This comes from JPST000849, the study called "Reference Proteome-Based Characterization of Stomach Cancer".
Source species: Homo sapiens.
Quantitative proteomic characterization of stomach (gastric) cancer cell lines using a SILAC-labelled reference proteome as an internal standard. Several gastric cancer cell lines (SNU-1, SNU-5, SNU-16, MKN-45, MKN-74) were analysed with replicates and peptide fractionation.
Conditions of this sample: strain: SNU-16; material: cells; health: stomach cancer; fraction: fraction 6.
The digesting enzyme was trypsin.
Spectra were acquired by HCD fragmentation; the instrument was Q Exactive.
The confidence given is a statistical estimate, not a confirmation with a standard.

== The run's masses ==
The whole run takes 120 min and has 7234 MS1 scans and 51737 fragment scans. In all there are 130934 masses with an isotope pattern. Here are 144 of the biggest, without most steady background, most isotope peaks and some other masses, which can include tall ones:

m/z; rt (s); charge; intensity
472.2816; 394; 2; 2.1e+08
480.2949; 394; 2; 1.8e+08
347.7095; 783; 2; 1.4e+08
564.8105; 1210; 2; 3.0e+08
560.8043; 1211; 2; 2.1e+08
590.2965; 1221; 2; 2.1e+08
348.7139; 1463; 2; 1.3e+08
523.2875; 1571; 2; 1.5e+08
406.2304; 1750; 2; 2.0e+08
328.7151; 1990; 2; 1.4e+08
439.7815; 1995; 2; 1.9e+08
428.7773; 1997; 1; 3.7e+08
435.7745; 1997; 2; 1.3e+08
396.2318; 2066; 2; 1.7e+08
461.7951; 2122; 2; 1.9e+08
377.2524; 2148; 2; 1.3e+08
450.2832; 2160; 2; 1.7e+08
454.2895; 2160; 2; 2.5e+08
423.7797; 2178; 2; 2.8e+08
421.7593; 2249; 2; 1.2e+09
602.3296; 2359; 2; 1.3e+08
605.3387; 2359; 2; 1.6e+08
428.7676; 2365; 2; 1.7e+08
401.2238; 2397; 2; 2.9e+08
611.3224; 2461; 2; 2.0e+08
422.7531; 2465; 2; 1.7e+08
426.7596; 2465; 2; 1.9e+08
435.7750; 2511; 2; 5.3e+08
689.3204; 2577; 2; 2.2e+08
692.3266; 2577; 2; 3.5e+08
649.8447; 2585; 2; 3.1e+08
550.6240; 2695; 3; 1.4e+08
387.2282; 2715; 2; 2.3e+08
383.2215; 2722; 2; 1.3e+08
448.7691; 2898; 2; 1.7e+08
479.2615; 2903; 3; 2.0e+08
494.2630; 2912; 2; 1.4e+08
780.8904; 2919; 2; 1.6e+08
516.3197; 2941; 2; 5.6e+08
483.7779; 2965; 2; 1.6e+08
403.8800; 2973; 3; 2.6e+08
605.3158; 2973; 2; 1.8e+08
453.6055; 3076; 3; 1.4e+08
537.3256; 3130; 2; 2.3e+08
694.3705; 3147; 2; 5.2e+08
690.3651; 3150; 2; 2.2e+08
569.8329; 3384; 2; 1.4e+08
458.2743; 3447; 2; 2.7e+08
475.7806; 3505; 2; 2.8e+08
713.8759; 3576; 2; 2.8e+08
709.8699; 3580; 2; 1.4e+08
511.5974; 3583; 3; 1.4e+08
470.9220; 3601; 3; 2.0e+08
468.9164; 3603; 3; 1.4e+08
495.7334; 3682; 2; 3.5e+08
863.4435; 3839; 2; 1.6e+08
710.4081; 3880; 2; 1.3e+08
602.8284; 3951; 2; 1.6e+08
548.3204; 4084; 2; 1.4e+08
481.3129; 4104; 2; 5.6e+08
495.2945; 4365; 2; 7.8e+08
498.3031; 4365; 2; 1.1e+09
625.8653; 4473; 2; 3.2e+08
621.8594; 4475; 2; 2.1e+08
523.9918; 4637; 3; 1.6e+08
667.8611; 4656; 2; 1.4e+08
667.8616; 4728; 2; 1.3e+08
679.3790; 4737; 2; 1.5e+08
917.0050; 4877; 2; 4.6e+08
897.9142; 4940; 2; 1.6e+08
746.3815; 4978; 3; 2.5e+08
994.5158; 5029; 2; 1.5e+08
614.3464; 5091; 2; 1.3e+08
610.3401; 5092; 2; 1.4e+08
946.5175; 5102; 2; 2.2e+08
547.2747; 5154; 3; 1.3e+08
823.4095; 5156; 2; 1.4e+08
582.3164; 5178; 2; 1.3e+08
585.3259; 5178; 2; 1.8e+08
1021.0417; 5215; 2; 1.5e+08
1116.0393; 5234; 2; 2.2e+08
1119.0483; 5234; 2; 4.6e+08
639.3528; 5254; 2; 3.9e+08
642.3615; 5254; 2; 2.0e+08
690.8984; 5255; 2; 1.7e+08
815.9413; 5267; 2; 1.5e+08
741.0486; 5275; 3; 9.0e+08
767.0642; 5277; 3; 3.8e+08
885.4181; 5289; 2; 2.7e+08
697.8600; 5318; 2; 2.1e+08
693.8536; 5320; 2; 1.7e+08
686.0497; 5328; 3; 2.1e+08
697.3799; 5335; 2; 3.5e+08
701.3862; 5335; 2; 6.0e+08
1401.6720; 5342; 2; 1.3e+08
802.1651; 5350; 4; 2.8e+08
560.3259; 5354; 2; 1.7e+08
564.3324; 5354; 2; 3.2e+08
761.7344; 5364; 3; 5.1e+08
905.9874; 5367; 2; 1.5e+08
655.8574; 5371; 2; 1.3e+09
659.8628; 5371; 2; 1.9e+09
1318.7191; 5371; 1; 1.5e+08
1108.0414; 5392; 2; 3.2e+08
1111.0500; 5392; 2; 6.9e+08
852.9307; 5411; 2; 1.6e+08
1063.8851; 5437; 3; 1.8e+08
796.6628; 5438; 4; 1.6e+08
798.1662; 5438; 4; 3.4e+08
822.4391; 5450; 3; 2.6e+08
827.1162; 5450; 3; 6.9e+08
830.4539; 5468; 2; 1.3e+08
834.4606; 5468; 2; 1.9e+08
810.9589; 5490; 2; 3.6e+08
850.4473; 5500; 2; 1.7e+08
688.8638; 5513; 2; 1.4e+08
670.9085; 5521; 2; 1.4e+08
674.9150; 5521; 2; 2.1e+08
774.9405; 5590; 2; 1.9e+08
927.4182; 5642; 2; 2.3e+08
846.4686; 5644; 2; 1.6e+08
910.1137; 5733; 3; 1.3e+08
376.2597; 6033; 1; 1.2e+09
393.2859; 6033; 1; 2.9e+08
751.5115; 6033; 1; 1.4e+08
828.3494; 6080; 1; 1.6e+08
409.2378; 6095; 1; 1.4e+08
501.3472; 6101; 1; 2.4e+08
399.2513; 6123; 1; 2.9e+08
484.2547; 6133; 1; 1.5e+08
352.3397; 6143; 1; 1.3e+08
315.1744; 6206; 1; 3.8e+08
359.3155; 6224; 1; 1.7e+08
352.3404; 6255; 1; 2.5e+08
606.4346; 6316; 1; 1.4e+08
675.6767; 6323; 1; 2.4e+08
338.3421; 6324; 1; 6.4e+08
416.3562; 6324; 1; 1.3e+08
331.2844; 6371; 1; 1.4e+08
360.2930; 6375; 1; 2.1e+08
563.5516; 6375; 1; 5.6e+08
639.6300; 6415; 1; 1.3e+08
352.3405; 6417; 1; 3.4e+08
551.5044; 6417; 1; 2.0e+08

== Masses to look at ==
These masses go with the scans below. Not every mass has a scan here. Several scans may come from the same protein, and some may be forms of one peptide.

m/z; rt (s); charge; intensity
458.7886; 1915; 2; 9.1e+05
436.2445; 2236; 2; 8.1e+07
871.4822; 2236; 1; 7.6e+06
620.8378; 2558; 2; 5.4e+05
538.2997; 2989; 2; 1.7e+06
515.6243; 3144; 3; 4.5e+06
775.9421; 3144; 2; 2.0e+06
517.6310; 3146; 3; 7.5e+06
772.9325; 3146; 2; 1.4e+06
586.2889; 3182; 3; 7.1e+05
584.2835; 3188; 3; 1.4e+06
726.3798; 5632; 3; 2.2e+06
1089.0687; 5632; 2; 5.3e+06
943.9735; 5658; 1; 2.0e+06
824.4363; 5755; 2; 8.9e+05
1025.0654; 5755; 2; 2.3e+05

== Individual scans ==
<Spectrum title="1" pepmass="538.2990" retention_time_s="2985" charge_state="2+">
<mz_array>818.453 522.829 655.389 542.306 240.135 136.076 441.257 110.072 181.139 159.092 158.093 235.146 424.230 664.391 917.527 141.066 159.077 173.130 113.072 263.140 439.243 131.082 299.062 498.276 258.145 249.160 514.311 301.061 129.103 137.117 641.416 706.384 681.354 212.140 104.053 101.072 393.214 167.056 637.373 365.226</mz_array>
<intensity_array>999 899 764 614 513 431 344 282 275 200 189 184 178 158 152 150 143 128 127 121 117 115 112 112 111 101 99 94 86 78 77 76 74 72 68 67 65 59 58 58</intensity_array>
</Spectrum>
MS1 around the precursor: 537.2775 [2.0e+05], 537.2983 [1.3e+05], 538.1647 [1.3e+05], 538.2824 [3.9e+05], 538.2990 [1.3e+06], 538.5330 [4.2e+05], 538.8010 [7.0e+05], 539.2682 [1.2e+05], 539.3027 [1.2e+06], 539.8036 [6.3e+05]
Best candidate: GTVYLTPYR[+6.0201] (99%)
From: WW domain-binding protein 2 (WBP2, Q969T9)
Fragment matches: 131.08 is a2+ | 136.08 is immonium Y | 141.07 is b2-H2O+ | 159.08 is b2+ | 181.14 is y1+ | 240.14 is b3-H2O+ | 258.15 is b3+ | 263.14 is y4-NH3++ | 424.23 is y3-NH3+ | 441.26 is y3+ | 542.31 is y4+ | 637.37 is y5-H2O+ | 655.39 is y5+ | 818.45 is y6+ | 917.53 is y7+

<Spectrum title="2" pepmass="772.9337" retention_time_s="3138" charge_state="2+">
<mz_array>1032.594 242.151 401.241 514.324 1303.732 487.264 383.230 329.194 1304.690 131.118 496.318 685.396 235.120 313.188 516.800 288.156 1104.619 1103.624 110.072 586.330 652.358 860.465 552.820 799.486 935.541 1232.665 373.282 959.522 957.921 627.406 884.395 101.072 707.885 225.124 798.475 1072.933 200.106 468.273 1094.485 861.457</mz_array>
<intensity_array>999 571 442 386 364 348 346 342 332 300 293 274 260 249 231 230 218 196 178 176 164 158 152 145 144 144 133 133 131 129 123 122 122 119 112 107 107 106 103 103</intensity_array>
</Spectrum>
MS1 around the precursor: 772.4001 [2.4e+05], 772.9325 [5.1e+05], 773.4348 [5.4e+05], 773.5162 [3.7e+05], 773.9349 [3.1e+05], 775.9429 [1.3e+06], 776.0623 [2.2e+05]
Best candidate: LQAEAPHIVVGTPGR (99%)
From: Eukaryotic initiation factor 4A-II (EIF4A2, Q14240)
Fragment matches: 101.07 is immonium Q | 110.07 is immonium H | 225.12 is b2-NH3+ | 235.12 is internal-PH | 242.15 is b2+ | 313.19 is b3+ | 329.19 is y3+ | 468.27 is y9++ | 487.26 is y5+ | 516.80 is y10++ | 586.33 is y6+ | 652.36 is y13++ | 685.40 is y7+ | 707.89 is y14-NH3++ | 798.48 is y8+ | 860.47 is b8+ | 935.54 is y9+ | 959.52 is b9+ | 1032.59 is y10+ | 1103.62 is y11+ | 1104.62 is y11+ isotope | 1232.67 is y12+ | 1303.73 is y13+

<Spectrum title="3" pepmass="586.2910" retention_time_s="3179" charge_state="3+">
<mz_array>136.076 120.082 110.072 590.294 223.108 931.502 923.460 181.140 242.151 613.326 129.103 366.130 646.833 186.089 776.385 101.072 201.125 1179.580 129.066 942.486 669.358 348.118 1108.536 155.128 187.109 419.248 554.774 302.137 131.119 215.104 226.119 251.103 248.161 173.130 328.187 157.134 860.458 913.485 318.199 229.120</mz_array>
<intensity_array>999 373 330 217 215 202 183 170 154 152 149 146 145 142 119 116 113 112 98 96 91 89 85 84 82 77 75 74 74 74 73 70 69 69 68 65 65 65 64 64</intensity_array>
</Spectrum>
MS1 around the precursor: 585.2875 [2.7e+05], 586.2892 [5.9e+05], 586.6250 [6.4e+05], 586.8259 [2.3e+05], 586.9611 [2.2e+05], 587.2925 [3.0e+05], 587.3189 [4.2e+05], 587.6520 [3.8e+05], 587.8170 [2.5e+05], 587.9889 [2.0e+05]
Best candidate: YSDVIAGQFYGHTHR[+6.0201] (99%)
From: Cyclic GMP-AMP phosphodiesterase SMPDL3A (SMPDL3A, Q92484)
Fragment matches: 101.07 is immonium Q | 110.07 is immonium H | 120.08 is immonium F | 129.07 is internal-AG | 136.08 is immonium Y | 181.14 is y1+ | 186.09 is internal-GQ | 187.11 is internal-DV-CO | 201.13 is y3-H2O++ | 215.10 is internal-DV | 223.11 is a2+ | 242.15 is internal-IAG | 251.10 is b2+ | 302.14 is internal-SDV | 318.20 is y2+ | 328.19 is internal-DVI | 348.12 is b3-H2O+ | 366.13 is b3+ | 419.25 is y3+ | 554.77 is y9++ | 590.29 is y10++ | 613.33 is y5+ | 646.83 is y11++ | 776.39 is y6+ | 923.46 is y7+ | 1108.54 is y9+ | 1179.58 is y10+

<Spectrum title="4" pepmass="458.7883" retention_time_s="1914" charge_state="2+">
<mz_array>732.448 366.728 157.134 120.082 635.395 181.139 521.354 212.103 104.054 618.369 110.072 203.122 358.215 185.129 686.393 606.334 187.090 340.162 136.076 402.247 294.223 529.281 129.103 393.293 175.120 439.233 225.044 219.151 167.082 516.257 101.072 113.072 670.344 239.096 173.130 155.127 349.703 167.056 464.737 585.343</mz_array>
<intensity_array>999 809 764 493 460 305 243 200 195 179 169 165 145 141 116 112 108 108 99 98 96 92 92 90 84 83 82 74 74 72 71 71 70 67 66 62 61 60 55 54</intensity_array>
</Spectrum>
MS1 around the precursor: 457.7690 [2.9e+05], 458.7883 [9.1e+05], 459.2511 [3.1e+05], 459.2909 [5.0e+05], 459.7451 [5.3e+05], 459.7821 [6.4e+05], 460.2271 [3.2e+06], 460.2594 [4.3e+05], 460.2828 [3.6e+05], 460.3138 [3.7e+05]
Best candidate: AIPNQVIR[+6.0201] (99%)
From: a variant or close relative of Dynamin-2 (DNM2, P50570)
Fragment matches: 101.07 is immonium Q | 157.13 is a2+ | 181.14 is y1+ | 185.13 is b2+ | 212.10 is internal-PN | 294.22 is y2+ | 340.16 is internal-PNQ | 358.22 is y6-NH3++ | 366.73 is y6++ | 393.29 is y3+ | 439.23 is internal-PNQV | 521.35 is y4+ | 618.37 is y5-NH3+ | 635.40 is y5+ | 732.45 is y6+

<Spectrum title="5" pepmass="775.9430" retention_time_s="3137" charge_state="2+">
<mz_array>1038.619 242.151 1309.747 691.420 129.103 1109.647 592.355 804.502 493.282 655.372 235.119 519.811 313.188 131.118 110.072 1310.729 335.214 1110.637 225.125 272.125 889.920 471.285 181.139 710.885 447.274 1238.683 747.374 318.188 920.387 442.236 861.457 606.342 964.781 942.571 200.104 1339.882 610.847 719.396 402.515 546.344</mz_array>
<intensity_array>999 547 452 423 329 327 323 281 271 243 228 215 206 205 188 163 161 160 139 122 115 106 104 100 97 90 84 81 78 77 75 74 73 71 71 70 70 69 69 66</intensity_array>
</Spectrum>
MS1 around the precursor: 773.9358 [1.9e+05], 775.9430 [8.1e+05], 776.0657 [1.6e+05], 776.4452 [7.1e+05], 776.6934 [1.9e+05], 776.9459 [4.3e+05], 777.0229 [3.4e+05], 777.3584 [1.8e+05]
Compared with scan 2, this peptide measures about 6.02 Da heavier. Recurring here: scan 2's b2+ and b3+. Shifted by that mass: scan 2's y3+ to 335.21, y5+ to 493.28, y6+ to 592.36, y7+ to 691.42, y8+ to 804.50.
Best candidate: LQAEAPHIVVGTPGR[+6.0201] (99%)
From: Eukaryotic initiation factor 4A-II (EIF4A2, Q14240)
Fragment matches: 110.07 is immonium H | 181.14 is y1+ | 200.10 is internal-QA | 225.13 is b2-NH3+ | 235.12 is internal-PH | 242.15 is b2+ | 272.13 is internal-AEA | 313.19 is b3+ | 318.19 is y3-NH3+ | 335.21 is y3+ | 442.24 is b4+ | 447.27 is internal-PHIV | 471.29 is y9++ | 493.28 is y5+ | 519.81 is y10++ | 546.34 is internal-PHIVV | 592.36 is y6+ | 610.85 is y12-H2O++ | 655.37 is y13++ | 691.42 is y7+ | 710.89 is y14-NH3++ | 719.40 is y14++ | 747.37 is b7+ | 804.50 is y8+ | 1038.62 is y10+ | 1109.65 is y11+ | 1238.68 is y12+ | 1309.75 is y13+

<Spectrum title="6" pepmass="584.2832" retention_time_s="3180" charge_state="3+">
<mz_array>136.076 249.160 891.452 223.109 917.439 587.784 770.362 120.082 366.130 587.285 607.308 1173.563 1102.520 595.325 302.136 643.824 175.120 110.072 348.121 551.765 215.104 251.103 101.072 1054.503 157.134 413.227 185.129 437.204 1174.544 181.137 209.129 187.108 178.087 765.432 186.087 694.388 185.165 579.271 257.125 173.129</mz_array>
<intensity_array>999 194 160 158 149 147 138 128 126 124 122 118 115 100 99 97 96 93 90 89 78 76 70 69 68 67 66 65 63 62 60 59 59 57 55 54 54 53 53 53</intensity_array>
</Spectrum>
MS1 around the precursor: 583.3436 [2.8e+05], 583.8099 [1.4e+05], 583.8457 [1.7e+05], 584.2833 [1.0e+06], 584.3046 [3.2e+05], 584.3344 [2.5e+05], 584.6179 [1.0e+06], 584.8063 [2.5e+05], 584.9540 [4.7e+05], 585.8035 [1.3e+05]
Against scan 3, this peptide measures about 6.02 Da lighter. Shared peaks include scan 3's b2+ and b3+. Shifted by that mass: that scan's y1+ to 175.12, y3+ to 413.23, y5+ to 607.31, y7+ to 917.44, y9+ to 1102.52.
Best candidate: YSDVIAGQFYGHTHR (99%)
From: Cyclic GMP-AMP phosphodiesterase SMPDL3A (SMPDL3A, Q92484)
Fragment matches: 101.07 is immonium Q | 110.07 is immonium H | 120.08 is immonium F | 136.08 is immonium Y | 157.13 is internal-IA-CO | 175.12 is y1+ | 185.13 is internal-IA | 186.09 is internal-GQ | 187.11 is internal-DV-CO | 215.10 is internal-DV | 223.11 is a2+ | 251.10 is b2+ | 257.13 is internal-AGQ | 302.14 is internal-SDV | 348.12 is b3-H2O+ | 366.13 is b3+ | 413.23 is y3+ | 551.77 is y9++ | 587.29 is y10++ | 587.78 is y10++ isotope | 607.31 is y5+ | 643.82 is y11++ | 917.44 is y7+ | 1102.52 is y9+ | 1173.56 is y10+

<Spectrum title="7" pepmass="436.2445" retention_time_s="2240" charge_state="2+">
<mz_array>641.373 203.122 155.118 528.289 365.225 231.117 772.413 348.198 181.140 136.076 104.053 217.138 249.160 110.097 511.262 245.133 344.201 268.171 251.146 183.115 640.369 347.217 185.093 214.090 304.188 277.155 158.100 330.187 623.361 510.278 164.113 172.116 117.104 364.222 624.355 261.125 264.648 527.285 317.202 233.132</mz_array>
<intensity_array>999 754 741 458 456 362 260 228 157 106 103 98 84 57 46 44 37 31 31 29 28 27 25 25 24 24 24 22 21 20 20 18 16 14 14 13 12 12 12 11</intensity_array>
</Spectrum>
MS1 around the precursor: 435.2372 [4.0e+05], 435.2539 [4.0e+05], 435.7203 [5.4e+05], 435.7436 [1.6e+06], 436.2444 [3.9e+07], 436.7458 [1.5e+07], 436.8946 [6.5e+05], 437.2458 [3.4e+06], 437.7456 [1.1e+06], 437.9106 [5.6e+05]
Best candidate: VMLYPSR[+6.0201] (99%)
From: Large ribosomal subunit protein eL33 (RPL35A, P18077)
Fragment matches: 104.05 is immonium M | 136.08 is immonium Y | 164.11 is y1-NH3+ | 181.14 is y1+ | 185.09 is internal-PS | 203.12 is a2+ | 217.14 is internal-ML-CO | 231.12 is b2+ | 245.13 is internal-ML | 249.16 is internal-LY-CO | 251.15 is y2-NH3+ | 261.13 is internal-YP | 264.65 is y4++ | 268.17 is y2+ | 277.16 is internal-LY | 344.20 is b3+ | 347.22 is y3-H2O+ | 348.20 is y3-NH3+ | 365.23 is y3+ | 510.28 is y4-H2O+ | 511.26 is y4-NH3+ | 528.29 is y4+ | 623.36 is y5-H2O+ | 641.37 is y5+ | 772.41 is y6+

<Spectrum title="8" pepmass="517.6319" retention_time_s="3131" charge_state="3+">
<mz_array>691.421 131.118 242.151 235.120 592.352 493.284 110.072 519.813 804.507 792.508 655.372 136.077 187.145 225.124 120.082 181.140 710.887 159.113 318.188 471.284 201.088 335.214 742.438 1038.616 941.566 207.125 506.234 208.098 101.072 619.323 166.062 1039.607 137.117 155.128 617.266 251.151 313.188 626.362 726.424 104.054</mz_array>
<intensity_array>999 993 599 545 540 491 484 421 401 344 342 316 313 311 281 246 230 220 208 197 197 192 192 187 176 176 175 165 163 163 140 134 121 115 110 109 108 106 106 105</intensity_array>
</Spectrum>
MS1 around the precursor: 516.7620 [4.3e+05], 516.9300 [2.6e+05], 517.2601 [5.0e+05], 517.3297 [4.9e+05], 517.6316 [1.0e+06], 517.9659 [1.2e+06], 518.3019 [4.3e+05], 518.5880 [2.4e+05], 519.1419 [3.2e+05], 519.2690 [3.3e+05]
Same neutral mass as scan 5, at another charge and at about the same time. Shared peaks include scan 5's y5+, y6+, y7+, y8+, y9++, y10+, y10++ and y13++.
Best candidate: LQAEAPHIVVGTPGR[+6.0201] (99%)
From: Eukaryotic initiation factor 4A-II (EIF4A2, Q14240)
Fragment matches: 101.07 is immonium Q | 110.07 is immonium H | 181.14 is y1+ | 201.09 is internal-AE | 207.13 is internal-PH-CO | 225.12 is b2-NH3+ | 235.12 is internal-PH | 242.15 is b2+ | 251.15 is internal-HI | 313.19 is b3+ | 318.19 is y3-NH3+ | 335.21 is y3+ | 471.28 is y9++ | 493.28 is y5+ | 519.81 is y10++ | 592.35 is y6+ | 655.37 is y13++ | 691.42 is y7+ | 710.89 is y14-NH3++ | 804.51 is y8+ | 941.57 is y9+ | 1038.62 is y10+

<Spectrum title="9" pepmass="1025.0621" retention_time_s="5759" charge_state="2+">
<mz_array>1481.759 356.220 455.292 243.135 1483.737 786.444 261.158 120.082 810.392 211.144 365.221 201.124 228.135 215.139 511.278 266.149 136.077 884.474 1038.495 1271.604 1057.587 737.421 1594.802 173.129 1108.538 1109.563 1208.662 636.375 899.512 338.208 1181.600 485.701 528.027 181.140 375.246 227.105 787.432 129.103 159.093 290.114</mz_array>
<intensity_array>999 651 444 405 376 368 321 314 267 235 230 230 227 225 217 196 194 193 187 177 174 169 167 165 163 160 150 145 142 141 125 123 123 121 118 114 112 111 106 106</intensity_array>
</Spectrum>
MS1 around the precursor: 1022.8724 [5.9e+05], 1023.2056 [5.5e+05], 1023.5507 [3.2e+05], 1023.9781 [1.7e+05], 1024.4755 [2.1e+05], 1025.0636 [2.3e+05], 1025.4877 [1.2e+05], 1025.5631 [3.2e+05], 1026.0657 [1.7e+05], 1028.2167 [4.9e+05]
Best candidate: ELLVLPIYANLPSDMQAR[+6.0201] (99%)
From: Pre-mRNA-splicing factor ATP-dependent RNA helicase DHX16 (DHX16, O60231)
Fragment matches: 136.08 is immonium Y | 181.14 is y1+ | 211.14 is internal-LP | 215.14 is a2+ | 228.14 is internal-NL | 243.14 is b2+ | 338.21 is b3-H2O+ | 356.22 is b3+ | 455.29 is b4+ | 511.28 is y4+ | 810.39 is y7+ | 1481.76 is y13+

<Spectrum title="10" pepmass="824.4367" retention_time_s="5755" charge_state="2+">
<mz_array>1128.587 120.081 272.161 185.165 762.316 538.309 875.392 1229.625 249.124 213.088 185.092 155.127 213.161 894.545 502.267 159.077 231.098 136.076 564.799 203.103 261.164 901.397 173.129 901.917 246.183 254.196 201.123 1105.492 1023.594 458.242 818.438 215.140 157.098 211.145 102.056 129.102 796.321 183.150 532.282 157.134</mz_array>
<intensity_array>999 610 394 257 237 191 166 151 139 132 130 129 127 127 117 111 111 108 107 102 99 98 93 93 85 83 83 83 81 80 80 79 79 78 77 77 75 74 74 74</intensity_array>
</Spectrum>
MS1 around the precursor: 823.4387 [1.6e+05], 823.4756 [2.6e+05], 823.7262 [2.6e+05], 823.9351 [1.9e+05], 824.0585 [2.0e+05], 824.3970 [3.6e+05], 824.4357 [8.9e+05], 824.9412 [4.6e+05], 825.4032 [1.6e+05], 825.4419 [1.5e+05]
Best candidate: TGLFTPDMAFEAIVK[+8.0142] (75%)
From: a variant or close relative of Dynamin-2 (DNM2, P50570), if the peptide is right
Fragment matches: 102.06 is immonium E | 120.08 is immonium F | 155.13 is y1+ | 159.08 is b2+ | 185.09 is internal-PD-CO | 185.17 is internal-IV-CO | 213.09 is internal-PD | 213.16 is internal-IV | 249.12 is internal-FT | 254.20 is y2+ | 272.16 is b3+ | 502.27 is b5-H2O+ | 564.80 is y10++ | 1128.59 is y10+ | 1229.63 is y11+

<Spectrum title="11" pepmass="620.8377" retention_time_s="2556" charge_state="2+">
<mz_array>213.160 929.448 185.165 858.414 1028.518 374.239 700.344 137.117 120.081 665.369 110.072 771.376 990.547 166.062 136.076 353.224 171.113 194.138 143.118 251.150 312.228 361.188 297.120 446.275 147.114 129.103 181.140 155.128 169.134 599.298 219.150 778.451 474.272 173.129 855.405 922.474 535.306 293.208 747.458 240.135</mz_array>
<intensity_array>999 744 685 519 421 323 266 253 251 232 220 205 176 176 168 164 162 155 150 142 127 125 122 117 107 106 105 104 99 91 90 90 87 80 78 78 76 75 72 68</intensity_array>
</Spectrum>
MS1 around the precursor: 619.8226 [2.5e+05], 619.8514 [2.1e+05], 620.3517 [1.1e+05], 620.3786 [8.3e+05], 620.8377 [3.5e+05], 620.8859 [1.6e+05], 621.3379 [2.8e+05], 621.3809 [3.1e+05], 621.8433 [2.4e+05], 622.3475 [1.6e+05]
Best candidate: VLVASATMDTAR[+6.0201] (99%)
From: Pre-mRNA-splicing factor ATP-dependent RNA helicase DHX16 (DHX16, O60231)
Fragment matches: 143.12 is internal-VA-CO | 171.11 is internal-VA | 181.14 is y1+ | 185.17 is a2+ | 213.16 is b2+ | 312.23 is b3+ | 353.22 is y3+ | 599.30 is y5+ | 700.34 is y6+ | 771.38 is y7+ | 858.41 is y8+ | 929.45 is y9+ | 1028.52 is y10+

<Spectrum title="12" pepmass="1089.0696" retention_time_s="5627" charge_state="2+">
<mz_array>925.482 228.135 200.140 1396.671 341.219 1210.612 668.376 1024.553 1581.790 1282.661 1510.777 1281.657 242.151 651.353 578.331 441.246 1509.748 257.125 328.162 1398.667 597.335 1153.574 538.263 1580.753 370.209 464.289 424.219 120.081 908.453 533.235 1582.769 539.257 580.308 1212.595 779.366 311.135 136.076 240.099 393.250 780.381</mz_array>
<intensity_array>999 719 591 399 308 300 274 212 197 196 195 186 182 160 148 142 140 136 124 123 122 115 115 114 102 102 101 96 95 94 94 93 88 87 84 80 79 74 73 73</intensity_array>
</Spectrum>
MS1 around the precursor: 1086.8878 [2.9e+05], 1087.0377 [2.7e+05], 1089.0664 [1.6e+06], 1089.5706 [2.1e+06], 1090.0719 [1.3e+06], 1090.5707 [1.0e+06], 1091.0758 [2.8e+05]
Best candidate: NIIQQAIDAGEVPSYNAFVK (99%)
From: DnaJ homolog subfamily C member 9 (DNAJC9, Q8WXX5)
Fragment matches: 120.08 is immonium F | 136.08 is immonium Y | 200.14 is a2+ | 228.14 is b2+ | 242.15 is internal-IQ | 257.13 is internal-QQ | 328.16 is internal-QQA | 341.22 is b3+ | 370.21 is internal-IQQ | 393.25 is y3+ | 441.25 is internal-IQQA | 464.29 is y4+ | 533.24 is internal-PSYNA | 578.33 is y5+ | 580.31 is b5-NH3+ | 597.34 is b5+ | 651.35 is b6-NH3+ | 668.38 is b6+ | 908.45 is y8-NH3+ | 925.48 is y8+ | 1024.55 is b10+ | 1153.57 is b11+ | 1210.61 is y11+ | 1281.66 is y12+ | 1282.66 is y12+ isotope | 1396.67 is y13+ | 1509.75 is y14+ | 1581.79 is b15-H2O+ | 1582.77 is b15-NH3+

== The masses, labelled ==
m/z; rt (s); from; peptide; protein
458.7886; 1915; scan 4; AIPNQVIR[+6.0201]; a variant or close relative of DNM2
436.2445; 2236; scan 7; VMLYPSR[+6.0201]; RPL35A
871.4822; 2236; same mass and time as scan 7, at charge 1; VMLYPSR[+6.0201]; RPL35A
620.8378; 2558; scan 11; VLVASATMDTAR[+6.0201]; DHX16
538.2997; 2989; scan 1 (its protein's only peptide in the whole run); GTVYLTPYR[+6.0201]; WBP2 (rests on one peptide)
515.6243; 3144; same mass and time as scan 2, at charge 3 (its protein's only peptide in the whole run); LQAEAPHIVVGTPGR; EIF4A2 (rests on one peptide)
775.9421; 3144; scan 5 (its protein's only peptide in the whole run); LQAEAPHIVVGTPGR[+6.0201]; EIF4A2 (rests on one peptide)
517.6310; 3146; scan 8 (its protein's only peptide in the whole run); LQAEAPHIVVGTPGR[+6.0201]; EIF4A2 (rests on one peptide)
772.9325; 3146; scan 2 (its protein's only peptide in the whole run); LQAEAPHIVVGTPGR; EIF4A2 (rests on one peptide)
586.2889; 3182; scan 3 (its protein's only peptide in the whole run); YSDVIAGQFYGHTHR[+6.0201]; SMPDL3A (rests on one peptide)
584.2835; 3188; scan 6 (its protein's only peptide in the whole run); YSDVIAGQFYGHTHR; SMPDL3A (rests on one peptide)
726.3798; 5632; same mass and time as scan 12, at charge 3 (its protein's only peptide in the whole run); NIIQQAIDAGEVPSYNAFVK; DNAJC9 (rests on one peptide)
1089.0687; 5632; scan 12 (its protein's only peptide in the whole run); NIIQQAIDAGEVPSYNAFVK; DNAJC9 (rests on one peptide)
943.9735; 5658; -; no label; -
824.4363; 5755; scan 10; TGLFTPDMAFEAIVK[+8.0142] (uncertain); a variant or close relative of DNM2, if the peptide is right
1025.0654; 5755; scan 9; ELLVLPIYANLPSDMQAR[+6.0201]; DHX16

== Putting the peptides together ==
- Scans 9 and 11: 2 peptides of Pre-mRNA-splicing factor ATP-dependent RNA helicase DHX16 (DHX16, O60231). These scans cover residues 548-559 and 641-658 of its 1041 residues.